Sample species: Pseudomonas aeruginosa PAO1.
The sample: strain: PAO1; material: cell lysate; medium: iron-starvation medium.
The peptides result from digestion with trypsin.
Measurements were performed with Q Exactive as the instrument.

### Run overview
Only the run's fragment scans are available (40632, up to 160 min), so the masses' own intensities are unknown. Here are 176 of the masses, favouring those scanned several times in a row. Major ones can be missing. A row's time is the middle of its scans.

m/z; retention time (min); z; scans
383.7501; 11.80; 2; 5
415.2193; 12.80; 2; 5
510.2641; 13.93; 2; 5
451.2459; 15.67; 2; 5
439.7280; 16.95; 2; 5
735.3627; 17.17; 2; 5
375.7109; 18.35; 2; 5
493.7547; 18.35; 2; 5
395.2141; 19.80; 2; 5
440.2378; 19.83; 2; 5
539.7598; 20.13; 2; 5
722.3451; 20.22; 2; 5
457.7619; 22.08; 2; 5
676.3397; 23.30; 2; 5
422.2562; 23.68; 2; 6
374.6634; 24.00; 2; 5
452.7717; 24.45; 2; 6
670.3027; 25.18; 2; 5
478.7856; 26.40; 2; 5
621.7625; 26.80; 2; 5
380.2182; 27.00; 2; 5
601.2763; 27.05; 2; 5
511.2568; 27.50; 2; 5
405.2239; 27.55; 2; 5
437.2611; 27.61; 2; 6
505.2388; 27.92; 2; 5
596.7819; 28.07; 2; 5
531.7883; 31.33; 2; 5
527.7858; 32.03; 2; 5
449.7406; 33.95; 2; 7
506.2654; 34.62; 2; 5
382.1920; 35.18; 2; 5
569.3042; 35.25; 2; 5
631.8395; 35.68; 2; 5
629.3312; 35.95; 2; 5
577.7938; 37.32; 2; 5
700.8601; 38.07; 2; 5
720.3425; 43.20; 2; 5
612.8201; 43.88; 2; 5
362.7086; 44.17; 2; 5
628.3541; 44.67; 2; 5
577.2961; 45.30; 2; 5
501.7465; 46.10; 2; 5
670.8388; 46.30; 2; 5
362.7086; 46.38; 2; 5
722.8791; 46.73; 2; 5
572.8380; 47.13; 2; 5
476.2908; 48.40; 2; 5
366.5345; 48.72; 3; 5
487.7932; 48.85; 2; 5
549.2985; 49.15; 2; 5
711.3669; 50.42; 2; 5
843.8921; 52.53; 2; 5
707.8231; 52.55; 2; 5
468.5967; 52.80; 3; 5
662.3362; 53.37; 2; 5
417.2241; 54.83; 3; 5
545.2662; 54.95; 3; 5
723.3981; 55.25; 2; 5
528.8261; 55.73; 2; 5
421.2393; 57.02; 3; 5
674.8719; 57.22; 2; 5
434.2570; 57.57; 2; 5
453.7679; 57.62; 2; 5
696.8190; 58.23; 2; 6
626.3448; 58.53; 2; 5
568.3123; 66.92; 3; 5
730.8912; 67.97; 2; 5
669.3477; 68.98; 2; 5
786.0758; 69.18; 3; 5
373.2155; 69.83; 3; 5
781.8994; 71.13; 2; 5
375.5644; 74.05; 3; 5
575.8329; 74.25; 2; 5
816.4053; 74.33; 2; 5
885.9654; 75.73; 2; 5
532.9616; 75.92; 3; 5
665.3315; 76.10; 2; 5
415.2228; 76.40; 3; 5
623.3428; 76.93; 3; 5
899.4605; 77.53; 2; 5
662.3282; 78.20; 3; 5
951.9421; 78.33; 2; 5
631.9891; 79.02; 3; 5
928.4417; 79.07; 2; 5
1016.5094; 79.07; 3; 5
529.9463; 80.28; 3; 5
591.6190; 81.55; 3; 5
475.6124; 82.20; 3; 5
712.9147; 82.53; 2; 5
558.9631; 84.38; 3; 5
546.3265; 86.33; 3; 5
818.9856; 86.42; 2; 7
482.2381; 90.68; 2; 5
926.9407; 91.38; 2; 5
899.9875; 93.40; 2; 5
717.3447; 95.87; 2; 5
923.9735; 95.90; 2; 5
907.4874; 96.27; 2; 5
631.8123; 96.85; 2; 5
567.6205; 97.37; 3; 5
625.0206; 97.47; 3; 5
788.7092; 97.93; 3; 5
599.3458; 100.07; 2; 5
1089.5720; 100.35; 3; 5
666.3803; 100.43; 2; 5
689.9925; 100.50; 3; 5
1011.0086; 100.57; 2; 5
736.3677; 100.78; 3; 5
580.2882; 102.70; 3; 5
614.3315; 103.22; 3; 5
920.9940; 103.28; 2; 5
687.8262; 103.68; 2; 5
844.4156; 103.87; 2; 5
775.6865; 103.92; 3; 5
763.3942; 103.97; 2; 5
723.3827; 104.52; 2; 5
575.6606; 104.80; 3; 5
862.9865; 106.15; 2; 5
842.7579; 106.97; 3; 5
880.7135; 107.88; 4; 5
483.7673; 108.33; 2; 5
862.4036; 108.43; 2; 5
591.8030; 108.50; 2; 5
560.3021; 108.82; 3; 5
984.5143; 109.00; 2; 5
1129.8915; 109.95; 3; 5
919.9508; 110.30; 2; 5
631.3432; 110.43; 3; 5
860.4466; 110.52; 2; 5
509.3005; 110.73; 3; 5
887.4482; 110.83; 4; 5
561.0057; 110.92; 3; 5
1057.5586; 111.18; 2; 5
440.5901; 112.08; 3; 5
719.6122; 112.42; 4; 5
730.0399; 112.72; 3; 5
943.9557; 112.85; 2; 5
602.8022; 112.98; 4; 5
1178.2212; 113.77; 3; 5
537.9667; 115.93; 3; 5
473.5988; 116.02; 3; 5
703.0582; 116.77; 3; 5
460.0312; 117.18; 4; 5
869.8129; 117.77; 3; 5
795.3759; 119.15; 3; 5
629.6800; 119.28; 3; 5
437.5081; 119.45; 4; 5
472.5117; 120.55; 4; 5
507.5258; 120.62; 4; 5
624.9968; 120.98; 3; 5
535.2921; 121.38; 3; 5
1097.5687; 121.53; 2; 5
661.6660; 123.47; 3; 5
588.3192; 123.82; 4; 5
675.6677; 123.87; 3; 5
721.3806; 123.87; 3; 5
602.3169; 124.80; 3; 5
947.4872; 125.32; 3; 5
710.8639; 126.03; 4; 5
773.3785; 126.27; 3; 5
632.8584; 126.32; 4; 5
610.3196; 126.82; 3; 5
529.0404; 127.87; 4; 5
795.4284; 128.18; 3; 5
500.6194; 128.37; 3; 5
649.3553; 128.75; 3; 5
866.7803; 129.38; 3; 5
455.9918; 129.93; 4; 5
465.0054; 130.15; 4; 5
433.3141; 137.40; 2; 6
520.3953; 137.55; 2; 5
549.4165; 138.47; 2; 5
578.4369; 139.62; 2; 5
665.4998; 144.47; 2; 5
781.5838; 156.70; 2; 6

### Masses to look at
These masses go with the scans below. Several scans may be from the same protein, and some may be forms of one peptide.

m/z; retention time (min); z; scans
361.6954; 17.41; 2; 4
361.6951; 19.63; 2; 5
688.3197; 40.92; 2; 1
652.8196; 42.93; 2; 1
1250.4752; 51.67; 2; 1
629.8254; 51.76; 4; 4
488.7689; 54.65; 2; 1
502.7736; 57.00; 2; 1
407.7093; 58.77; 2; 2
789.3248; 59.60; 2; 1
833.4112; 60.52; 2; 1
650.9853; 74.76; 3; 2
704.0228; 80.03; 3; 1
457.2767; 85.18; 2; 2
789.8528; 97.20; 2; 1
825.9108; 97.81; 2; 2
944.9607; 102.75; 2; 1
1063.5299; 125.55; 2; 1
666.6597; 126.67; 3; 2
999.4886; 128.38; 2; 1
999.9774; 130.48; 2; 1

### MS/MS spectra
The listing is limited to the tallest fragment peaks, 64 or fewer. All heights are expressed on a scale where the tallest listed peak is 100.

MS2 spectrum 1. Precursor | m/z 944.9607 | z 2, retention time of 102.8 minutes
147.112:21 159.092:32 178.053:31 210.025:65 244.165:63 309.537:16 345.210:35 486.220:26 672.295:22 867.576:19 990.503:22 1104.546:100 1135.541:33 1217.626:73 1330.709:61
Peak annotations: 147.112 -> y(1), 244.165 -> y(2), 345.210 -> y(3), 990.503 -> y(9), 1104.546 -> y(10), 1217.626 -> y(11), 1330.709 -> y(12), 672.295 -> b(6), 159.092 -> imm W
Possible identities:
- WGDEALLNNQGQAFTPK 0.90

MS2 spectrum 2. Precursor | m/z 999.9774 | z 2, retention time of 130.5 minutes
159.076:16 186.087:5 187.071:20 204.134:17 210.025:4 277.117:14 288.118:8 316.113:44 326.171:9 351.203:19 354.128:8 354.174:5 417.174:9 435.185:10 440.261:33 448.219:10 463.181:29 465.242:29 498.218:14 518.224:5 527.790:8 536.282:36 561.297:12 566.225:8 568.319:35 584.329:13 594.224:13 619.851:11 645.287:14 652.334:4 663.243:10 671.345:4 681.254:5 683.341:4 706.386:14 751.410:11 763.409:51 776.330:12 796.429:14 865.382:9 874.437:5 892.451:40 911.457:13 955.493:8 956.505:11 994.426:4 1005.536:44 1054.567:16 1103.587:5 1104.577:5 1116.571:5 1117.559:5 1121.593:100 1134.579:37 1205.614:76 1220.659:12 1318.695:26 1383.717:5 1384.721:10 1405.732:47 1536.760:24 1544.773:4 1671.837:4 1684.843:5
Peak annotations: 204.134 -> y(2), 351.203 -> y(3), 465.242 -> y(4), 536.282 -> y(5), 706.386 -> y(7), 763.409 -> y(8), 892.451 -> y(9), 1005.536 -> y(10), 1134.579 -> y(11), 1205.614 -> y(12), 1318.695 -> y(13), 1405.732 -> y(14), 1536.760 -> y(15), 187.071 -> b(2), 316.113 -> b(3), 463.181 -> b(4), 594.224 -> b(5), 681.254 -> b(6), 865.382 -> b(8), 994.426 -> b(9), 448.219 -> y(4)-NH3, 874.437 -> y(9)-H2O, 1116.571 -> y(11)-H2O, 1117.559 -> y(11)-NH3, 663.243 -> b(6)-H2O, 776.330 -> b(7)-H2O, 159.076 -> a(2), 288.118 -> a(3), 435.185 -> a(4), 566.225 -> a(5), 186.087 -> internal AN, 277.117 -> internal EF
Possible identities:
- N(+0.98)AEFMSLAEIEGGIANFGK 0.99

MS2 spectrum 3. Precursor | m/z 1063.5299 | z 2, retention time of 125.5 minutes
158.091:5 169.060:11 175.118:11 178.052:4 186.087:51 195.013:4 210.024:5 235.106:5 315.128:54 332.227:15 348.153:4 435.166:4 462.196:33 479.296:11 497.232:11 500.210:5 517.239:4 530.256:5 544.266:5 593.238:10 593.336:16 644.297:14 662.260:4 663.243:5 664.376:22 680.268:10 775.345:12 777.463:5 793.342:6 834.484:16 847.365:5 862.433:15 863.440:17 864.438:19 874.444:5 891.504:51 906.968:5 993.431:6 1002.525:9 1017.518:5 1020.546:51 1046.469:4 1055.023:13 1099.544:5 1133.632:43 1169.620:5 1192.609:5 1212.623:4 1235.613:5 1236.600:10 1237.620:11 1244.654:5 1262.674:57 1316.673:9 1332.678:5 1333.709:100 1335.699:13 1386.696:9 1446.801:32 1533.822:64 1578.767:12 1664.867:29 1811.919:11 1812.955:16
Peak annotations: 332.227 -> y(3), 479.296 -> y(4), 593.336 -> y(5), 664.376 -> y(6), 777.463 -> y(7), 834.484 -> y(8), 891.504 -> y(9), 1020.546 -> y(10), 1133.632 -> y(11), 1262.674 -> y(12), 1333.709 -> y(13), 1446.801 -> y(14), 1533.822 -> y(15), 1664.867 -> y(16), 1811.919 -> y(17), 186.087 -> b(2), 315.128 -> b(3), 462.196 -> b(4), 593.238 -> b(5), 680.268 -> b(6), 793.342 -> b(7), 993.431 -> b(9), 1002.525 -> y(10)-H2O, 1244.654 -> y(12)-H2O, 1316.673 -> y(13)-NH3, 169.060 -> b(2)-NH3, 662.260 -> b(6)-H2O, 663.243 -> b(6)-NH3, 775.345 -> b(7)-H2O, 847.365 -> b(8)-NH3, 158.091 -> a(2), 1055.023 -> precursor-NH3^2, 348.153 -> internal AEF
Possible identities:
- NAEFMSLAEIEGGIANFGKK 0.99

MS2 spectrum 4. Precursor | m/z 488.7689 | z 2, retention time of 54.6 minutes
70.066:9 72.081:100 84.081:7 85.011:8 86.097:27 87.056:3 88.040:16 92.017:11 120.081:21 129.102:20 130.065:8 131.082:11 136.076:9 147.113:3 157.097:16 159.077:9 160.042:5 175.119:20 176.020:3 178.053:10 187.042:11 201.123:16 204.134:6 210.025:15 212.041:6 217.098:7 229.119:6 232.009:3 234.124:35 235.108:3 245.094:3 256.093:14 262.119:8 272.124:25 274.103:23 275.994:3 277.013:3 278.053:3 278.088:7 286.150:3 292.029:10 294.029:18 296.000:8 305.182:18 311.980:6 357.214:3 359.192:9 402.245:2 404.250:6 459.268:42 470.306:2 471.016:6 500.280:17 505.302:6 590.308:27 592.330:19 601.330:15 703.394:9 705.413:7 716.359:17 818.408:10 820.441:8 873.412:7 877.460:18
Peak annotations: 147.113 -> y(1), 204.134 -> y(2), 305.182 -> y(3), 404.250 -> y(4), 505.302 -> y(5), 592.330 -> y(6), 705.413 -> y(7), 820.441 -> y(8), 877.460 -> y(9), 157.097 -> b(2), 272.124 -> b(3), 129.102 -> a(2), 359.192 -> internal TVTG, 72.081 -> imm V, 84.081 -> imm K-NH3, 86.097 -> imm L/I, 88.040 -> imm D
Possible identities:
- VGDLSTVTGK 0.99

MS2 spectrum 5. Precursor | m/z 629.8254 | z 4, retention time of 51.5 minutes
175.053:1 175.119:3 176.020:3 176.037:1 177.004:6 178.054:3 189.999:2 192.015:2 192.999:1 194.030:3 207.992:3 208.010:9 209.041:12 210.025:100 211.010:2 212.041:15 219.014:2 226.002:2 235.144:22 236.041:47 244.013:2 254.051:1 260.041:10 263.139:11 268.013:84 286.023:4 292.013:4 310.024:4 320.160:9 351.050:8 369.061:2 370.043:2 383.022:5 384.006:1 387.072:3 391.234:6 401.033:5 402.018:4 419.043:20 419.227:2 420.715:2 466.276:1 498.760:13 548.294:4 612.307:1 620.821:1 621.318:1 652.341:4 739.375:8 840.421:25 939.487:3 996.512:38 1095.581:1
Peak annotations: no assignments
Possible identities: unknown

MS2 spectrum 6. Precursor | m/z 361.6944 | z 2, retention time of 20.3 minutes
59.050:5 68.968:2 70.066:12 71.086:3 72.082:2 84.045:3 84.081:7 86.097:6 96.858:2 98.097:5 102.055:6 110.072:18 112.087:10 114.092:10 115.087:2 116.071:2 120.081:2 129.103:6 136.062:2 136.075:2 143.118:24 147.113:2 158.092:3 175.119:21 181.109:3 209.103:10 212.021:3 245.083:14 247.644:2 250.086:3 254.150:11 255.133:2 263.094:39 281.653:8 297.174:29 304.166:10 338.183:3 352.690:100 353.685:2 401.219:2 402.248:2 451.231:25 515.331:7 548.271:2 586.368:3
Peak annotations: no assignments
Possible identities: unassigned

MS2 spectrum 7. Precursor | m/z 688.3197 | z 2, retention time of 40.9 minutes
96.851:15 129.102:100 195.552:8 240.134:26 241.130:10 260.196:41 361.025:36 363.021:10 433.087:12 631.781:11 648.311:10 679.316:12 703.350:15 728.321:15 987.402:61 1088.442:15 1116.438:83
Peak annotations: 260.196 -> y(2), 648.311 -> y(6), 728.321 -> b(6), 987.402 -> b(9), 1116.438 -> b(10), 241.130 -> b(2)-NH3, 1088.442 -> a(10), 679.316 -> precursor-H2O^2
Possible identities:
- TRPEEDSGDEKL 0.90

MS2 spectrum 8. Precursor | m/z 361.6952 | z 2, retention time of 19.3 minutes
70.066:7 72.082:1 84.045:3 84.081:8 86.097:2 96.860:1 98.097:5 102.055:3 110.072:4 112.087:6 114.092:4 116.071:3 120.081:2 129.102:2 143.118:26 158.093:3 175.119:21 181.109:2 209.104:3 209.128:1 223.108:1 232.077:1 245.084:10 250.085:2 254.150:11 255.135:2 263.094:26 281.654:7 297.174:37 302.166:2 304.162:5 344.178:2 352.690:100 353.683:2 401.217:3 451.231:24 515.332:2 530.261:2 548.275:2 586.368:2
Peak annotations: no assignments
Possible identities: unidentified

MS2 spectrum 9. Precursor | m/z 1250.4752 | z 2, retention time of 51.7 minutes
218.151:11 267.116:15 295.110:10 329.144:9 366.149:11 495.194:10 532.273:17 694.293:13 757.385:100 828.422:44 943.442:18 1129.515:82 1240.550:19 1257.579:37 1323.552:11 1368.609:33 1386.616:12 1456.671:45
Peak annotations: no assignments
Possible identities: no reliable match

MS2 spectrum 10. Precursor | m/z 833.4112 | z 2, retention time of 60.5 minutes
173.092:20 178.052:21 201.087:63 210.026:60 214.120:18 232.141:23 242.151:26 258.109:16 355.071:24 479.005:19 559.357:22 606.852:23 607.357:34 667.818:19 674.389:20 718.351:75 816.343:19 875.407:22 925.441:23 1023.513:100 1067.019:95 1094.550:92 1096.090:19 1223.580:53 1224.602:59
Peak annotations: 559.357 -> y(5), 674.389 -> y(6), 1023.513 -> y(9), 1094.550 -> y(10), 201.087 -> b(2), 667.818 -> y(12)-NH3^2, 173.092 -> a(2), 242.151 -> internal LQ, 258.109 -> internal QE
Possible identities:
- EALQEAGYEDGKNLK at M+1 0.90

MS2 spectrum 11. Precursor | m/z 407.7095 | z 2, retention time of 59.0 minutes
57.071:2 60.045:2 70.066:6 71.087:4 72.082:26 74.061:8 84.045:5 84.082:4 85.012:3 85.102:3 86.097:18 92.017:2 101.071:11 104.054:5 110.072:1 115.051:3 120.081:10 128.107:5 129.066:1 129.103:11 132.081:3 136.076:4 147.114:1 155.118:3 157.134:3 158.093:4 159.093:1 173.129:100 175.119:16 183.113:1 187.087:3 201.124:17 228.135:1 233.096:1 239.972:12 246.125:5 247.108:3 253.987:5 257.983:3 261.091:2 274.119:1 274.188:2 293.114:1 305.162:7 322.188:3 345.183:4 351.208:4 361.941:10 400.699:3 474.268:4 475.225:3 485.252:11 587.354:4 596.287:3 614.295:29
Peak annotations: no assignments
Possible identities: no confident match

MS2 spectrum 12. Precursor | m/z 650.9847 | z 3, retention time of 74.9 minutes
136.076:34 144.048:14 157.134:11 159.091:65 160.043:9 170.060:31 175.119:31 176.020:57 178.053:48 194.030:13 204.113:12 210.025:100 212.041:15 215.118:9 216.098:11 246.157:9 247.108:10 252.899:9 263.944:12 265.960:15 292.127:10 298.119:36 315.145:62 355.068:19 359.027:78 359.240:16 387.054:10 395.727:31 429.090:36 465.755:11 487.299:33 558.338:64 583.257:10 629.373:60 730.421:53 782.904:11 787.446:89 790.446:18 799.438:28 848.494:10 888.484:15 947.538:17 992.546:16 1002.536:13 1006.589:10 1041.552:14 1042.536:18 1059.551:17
Peak annotations: 175.119 -> y(1), 246.157 -> y(2), 359.240 -> y(3), 487.299 -> y(4), 558.338 -> y(5), 629.373 -> y(6), 730.421 -> y(7), 787.446 -> y(8), 888.484 -> y(9), 1002.536 -> y(10), 1059.551 -> y(11), 315.145 -> b(2), 1041.552 -> y(11)-H2O, 1042.536 -> y(11)-NH3, 298.119 -> b(2)-NH3, 216.098 -> internal QS, 292.127 -> internal QY, 136.076 -> imm Y, 159.091 -> imm W
Possible identities:
- WQYQSAQGNTGTAAQIAR 0.99

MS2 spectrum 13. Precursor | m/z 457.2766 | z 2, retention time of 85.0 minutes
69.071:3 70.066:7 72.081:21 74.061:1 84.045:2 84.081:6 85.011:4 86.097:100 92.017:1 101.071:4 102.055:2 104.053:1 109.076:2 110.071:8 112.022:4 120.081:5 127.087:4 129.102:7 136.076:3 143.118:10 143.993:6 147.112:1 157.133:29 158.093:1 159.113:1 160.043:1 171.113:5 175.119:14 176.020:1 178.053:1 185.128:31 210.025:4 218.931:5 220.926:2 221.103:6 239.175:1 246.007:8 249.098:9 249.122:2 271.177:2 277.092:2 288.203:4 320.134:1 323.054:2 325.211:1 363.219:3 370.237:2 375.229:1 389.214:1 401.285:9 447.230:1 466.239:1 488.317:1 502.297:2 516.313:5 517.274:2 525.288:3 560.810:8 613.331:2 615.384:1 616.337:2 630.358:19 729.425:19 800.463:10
Peak annotations: 175.119 -> y(1), 288.203 -> y(2), 401.285 -> y(3), 516.313 -> y(4), 630.358 -> y(5), 729.425 -> y(6), 800.463 -> y(7), 185.128 -> b(2), 158.093 -> y(1)-NH3, 271.177 -> y(2)-NH3, 613.331 -> y(5)-NH3, 157.133 -> a(2), 143.118 -> internal AV-CO, 171.113 -> internal AV, 72.081 -> imm V, 86.097 -> imm L/I
Possible identities:
- IAVNDLIR 0.99

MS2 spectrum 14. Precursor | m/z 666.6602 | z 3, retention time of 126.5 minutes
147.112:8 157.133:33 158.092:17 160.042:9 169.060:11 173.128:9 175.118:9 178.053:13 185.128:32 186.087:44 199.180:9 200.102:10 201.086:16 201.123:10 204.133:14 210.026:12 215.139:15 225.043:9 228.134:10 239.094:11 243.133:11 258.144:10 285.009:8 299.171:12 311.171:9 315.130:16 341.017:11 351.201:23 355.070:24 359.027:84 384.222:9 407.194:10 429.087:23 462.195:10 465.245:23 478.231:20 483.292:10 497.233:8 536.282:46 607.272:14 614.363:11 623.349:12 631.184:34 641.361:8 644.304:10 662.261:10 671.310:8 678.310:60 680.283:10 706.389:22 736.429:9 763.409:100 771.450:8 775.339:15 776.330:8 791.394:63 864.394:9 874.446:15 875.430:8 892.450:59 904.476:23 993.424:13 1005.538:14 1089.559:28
Relative to scan 2, this peptide measures about 0.98 Da lighter. The peaks in common include scan 2's y(2), y(3), y(4), y(5), y(7), y(8), y(9) and y(10). Shifted by that mass: scan 2's b(2) to 186.087, b(3) to 315.130, b(4) to 462.195, b(6) to 680.283, b(8) to 864.394.
Peak annotations: 147.112 -> y(1), 204.133 -> y(2), 351.201 -> y(3), 465.245 -> y(4), 536.282 -> y(5), 706.389 -> y(7), 763.409 -> y(8), 892.450 -> y(9), 1005.538 -> y(10), 186.087 -> b(2), 315.130 -> b(3), 462.195 -> b(4), 680.283 -> b(6), 864.394 -> b(8), 993.424 -> b(9), 874.446 -> y(9)-H2O, 875.430 -> y(9)-NH3, 169.060 -> b(2)-NH3, 662.261 -> b(6)-H2O, 775.339 -> b(7)-H2O, 776.330 -> b(7)-NH3, 158.092 -> a(2), 157.133 -> internal LA-CO, 173.128 -> internal SL-CO, 185.128 -> internal LA, 201.086 -> internal AE, 201.123 -> internal SL, 215.139 -> internal EI-CO, 228.134 -> internal GGI, 243.133 -> internal EI, 299.171 -> internal IAN
Possible identities:
- NAEFMSLAEIEGGIANFGK 0.99

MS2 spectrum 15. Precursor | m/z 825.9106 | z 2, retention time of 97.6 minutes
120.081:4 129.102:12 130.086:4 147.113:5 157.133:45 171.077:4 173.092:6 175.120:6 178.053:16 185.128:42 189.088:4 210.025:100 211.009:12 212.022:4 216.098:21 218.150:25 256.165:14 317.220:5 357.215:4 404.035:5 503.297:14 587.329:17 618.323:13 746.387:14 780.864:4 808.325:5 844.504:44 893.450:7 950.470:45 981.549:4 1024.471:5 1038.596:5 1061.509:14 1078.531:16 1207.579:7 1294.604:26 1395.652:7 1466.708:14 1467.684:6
Peak annotations: 147.113 -> y(1), 218.150 -> y(2), 317.220 -> y(3), 503.297 -> y(4), 618.323 -> y(5), 746.387 -> y(6), 893.450 -> y(7), 950.470 -> y(8), 1078.531 -> y(9), 1207.579 -> y(10), 1294.604 -> y(11), 1395.652 -> y(12), 185.128 -> b(2), 256.165 -> b(3), 357.215 -> b(4), 129.102 -> y(1)-H2O, 130.086 -> y(1)-NH3, 1061.509 -> y(9)-NH3, 157.133 -> a(2), 171.077 -> internal TS-H2O, 173.092 -> internal AT, 189.088 -> internal TS, 120.081 -> imm F
Possible identities:
- AIATSEQGFQDWVAK 0.99

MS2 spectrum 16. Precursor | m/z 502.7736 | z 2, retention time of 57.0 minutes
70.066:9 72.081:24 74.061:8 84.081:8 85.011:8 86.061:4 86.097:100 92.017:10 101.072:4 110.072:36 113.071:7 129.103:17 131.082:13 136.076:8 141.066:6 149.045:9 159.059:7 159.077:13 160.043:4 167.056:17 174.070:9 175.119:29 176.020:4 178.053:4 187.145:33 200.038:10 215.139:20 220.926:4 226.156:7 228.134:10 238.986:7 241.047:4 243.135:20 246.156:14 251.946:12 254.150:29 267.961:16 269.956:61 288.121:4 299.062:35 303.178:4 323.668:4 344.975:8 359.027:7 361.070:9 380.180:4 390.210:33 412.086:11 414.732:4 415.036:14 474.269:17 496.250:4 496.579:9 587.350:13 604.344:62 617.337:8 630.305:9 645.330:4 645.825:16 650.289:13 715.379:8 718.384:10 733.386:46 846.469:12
Peak annotations: 175.119 -> y(1), 303.178 -> y(2), 390.210 -> y(3), 604.344 -> y(5), 733.386 -> y(6), 846.469 -> y(7), 159.077 -> b(2), 715.379 -> y(6)-H2O, 414.732 -> y(7)-H2O^2, 141.066 -> b(2)-H2O, 254.150 -> b(3)-H2O, 131.082 -> a(2), 74.061 -> imm T, 86.097 -> imm L/I, 101.072 -> imm Q
Possible identities:
- GTLETLSQR 0.99

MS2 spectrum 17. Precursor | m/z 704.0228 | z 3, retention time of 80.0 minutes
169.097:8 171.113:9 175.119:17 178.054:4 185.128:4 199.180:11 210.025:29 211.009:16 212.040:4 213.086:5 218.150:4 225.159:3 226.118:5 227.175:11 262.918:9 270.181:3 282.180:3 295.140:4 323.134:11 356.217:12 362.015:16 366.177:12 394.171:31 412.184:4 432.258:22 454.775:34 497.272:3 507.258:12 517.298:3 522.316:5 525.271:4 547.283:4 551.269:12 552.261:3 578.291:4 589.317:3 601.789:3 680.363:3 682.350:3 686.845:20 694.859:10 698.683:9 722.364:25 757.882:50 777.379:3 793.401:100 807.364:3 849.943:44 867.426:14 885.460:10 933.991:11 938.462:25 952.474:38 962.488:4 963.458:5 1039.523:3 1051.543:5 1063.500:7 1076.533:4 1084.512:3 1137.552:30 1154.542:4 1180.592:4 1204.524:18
Peak annotations: 175.119 -> y(1), 432.258 -> y(4), 547.283 -> y(5), 551.269 -> y(10)^2, 601.789 -> y(11)^2, 686.845 -> y(13)^2, 722.364 -> y(14)^2, 757.882 -> y(15)^2, 793.401 -> y(16)^2, 849.943 -> y(17)^2, 885.460 -> y(18)^2, 933.991 -> y(19)^2, 962.488 -> y(20)^2, 412.184 -> b(5), 525.271 -> b(6), 1084.512 -> y(10)-NH3, 323.134 -> b(4)-H2O, 394.171 -> b(5)-H2O, 507.258 -> b(6)-H2O, 578.291 -> b(7)-H2O, 777.379 -> b(10)-H2O, 497.272 -> a(6), 169.097 -> internal PA, 185.128 -> internal AL, 226.118 -> internal GPA, 282.180 -> internal PAL
Possible identities:
- EGGPALAAAGLTPGREDDASVR 0.99
Probably mixed in: LGVGQGTNYADLAK [z=2] - 171.113 -> b(2), 218.150 -> y(2), 270.181 -> b(3), 517.298 -> y(5), 680.363 -> y(6), 952.474 -> y(9), 1137.552 -> y(11)

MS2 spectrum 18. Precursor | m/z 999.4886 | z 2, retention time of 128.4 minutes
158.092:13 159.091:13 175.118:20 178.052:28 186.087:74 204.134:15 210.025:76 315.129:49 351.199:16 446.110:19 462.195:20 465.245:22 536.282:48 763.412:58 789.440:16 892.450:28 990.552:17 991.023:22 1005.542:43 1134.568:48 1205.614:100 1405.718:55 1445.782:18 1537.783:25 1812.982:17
Same neutral mass as scan 14, at another charge, but 2 min later. Shared peaks include scan 14's b(4), y(2), y(3), y(4), y(5), y(8), y(9) and y(10).
Peak annotations: 204.134 -> y(2), 351.199 -> y(3), 465.245 -> y(4), 536.282 -> y(5), 763.412 -> y(8), 892.450 -> y(9), 1005.542 -> y(10), 1134.568 -> y(11), 1205.614 -> y(12), 1405.718 -> y(14), 186.087 -> b(2), 315.129 -> b(3), 462.195 -> b(4), 158.092 -> a(2)
Possible identities:
- NAEFMSLAEIEGGIANFGK 0.99

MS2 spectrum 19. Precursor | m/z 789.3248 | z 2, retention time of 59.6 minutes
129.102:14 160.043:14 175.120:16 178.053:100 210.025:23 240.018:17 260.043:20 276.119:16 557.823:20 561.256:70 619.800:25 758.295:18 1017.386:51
Peak annotations: 276.119 -> y(2), 561.256 -> y(5), 758.295 -> b(6), 1017.386 -> b(8)
Possible identities:
- DMKDMHMQPSTQE 0.90

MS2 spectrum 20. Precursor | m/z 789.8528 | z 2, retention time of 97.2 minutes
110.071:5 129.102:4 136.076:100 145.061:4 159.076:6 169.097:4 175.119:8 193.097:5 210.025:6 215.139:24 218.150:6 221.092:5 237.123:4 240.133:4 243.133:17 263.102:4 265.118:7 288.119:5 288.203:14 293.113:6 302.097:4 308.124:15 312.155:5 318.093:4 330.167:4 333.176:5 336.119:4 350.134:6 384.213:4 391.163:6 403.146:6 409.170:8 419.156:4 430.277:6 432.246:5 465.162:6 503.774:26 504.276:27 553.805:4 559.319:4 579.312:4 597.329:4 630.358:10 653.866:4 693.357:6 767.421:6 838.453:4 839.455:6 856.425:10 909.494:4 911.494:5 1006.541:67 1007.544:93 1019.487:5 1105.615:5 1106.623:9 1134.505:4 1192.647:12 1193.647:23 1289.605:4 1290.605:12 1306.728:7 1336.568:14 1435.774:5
Peak annotations: 218.150 -> y(2), 333.176 -> y(3), 432.246 -> y(4), 579.312 -> y(5), 693.357 -> y(6), 856.425 -> y(7), 1019.487 -> y(8), 1134.505 -> y(9), 1336.568 -> y(11), 243.133 -> b(2), 330.167 -> b(3), 129.102 -> y(1)-H2O, 312.155 -> b(3)-H2O, 215.139 -> a(2), 318.093 -> internal SDD, 136.076 -> imm Y
Possible identities:
- LESDDYYNFVDAK 0.99
Probably mixed in: SGYTGEDGYEISVPAAHAEALAR [z=3] - 145.061 -> b(2), 175.119 -> y(1), 308.124 -> b(3), 409.170 -> b(4), 430.277 -> y(4), 559.319 -> y(5), 630.358 -> y(6), 767.421 -> y(7), 838.453 -> y(8), 909.494 -> y(9), 1006.541 -> y(10), 1105.615 -> y(11), 1192.647 -> y(12)

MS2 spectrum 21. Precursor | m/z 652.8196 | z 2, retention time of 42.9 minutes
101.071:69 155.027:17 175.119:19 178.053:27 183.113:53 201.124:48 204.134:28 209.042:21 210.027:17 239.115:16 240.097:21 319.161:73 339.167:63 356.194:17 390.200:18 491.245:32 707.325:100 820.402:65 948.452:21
Peak annotations: 204.134 -> y(2), 319.161 -> y(3), 390.200 -> y(4), 491.245 -> y(5), 707.325 -> y(7), 820.402 -> y(8), 948.452 -> y(9), 339.167 -> b(3)-H2O, 201.124 -> a(2), 356.194 -> internal VQQ, 101.071 -> imm Q
Possible identities:
- EVQQLSETAN(+0.98)GK 0.98

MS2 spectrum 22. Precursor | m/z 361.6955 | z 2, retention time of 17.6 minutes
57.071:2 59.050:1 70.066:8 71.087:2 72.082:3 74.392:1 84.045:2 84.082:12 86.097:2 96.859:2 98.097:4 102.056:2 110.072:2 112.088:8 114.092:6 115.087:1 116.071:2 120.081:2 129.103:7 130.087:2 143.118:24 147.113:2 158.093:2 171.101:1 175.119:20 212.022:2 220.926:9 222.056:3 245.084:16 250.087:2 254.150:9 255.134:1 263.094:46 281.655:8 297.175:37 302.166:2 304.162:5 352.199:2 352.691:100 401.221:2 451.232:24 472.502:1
Peak annotations: no assignments
Possible identities: no confident match

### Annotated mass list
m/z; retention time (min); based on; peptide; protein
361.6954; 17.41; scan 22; not assigned; -
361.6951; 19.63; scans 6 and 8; not assigned; -
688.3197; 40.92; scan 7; TRPEEDSGDEKL; mltF
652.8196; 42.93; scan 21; EVQQLSETAN(+0.98)GK; Pyrimidine/purine nucleotide 5'-monophosphate nucleosidase (Q9HWR5)
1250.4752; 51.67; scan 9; not assigned; -
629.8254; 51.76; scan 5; not assigned; -
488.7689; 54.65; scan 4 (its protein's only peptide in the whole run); VGDLSTVTGK; rsgA (rests on one peptide)
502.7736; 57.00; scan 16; GTLETLSQR; Pyrimidine/purine nucleotide 5'-monophosphate nucleosidase (Q9HWR5)
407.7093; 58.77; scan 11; not assigned; -
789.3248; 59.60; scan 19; DMKDMHMQPSTQE; cyoA
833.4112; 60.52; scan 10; EALQEAGYEDGKNLK at M+1; ABC transporter substrate-binding protein (Q9HXG8)
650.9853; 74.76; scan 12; WQYQSAQGNTGTAAQIAR; ABC transporter substrate-binding protein (Q9HXG8)
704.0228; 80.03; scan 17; EGGPALAAAGLTPGREDDASVR; mltF
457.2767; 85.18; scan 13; IAVNDLIR; DUF2058 domain-containing protein (Q9I521)
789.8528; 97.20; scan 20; LESDDYYNFVDAK; DUF2058 domain-containing protein (Q9I521)
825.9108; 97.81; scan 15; AIATSEQGFQDWVAK; cyoA
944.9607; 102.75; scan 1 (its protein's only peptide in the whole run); WGDEALLNNQGQAFTPK; ftsQ (rests on one peptide)
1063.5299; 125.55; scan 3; NAEFMSLAEIEGGIANFGKK; sucB
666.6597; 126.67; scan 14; NAEFMSLAEIEGGIANFGK; sucB
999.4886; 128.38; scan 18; NAEFMSLAEIEGGIANFGK; sucB
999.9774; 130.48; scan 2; N(+0.98)AEFMSLAEIEGGIANFGK; sucB

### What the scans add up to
- Scans 2, 3, 14 and 18: 2 peptides of Dihydrolipoyllysine-residue succinyltransferase component of 2-oxoglutarate dehydrogenase complex (sucB, Q9I3D2). These scans cover residues 290-309 of its 409 residues.
- Scans 7 and 17: 2 peptides of Membrane-bound lytic murein transglycosylase F (mltF, Q9HXN1). These scans cover residues 100-121 and 479-490 of its 490 residues.
- Scans 10 and 12: 2 peptides of ABC transporter substrate-binding protein (PA3836, Q9HXG8). These scans cover residues 53-85 of its 325 residues.
- Scans 13 and 20: 2 peptides of DUF2058 domain-containing protein (PA0937, Q9I521). These scans cover residues 92-104 and 109-116 of its 179 residues.
- Scans 15 and 19: 2 peptides of Cytochrome bo(3) ubiquinol oxidase subunit 2 (cyoA, Q9I427). These scans cover residues 221-235 and 319-331 of its 331 residues.
- Scans 16 and 21: 2 peptides of Pyrimidine/purine nucleotide 5'-monophosphate nucleosidase (PA4115, Q9HWR5). These scans cover residues 15-35 of its 461 residues.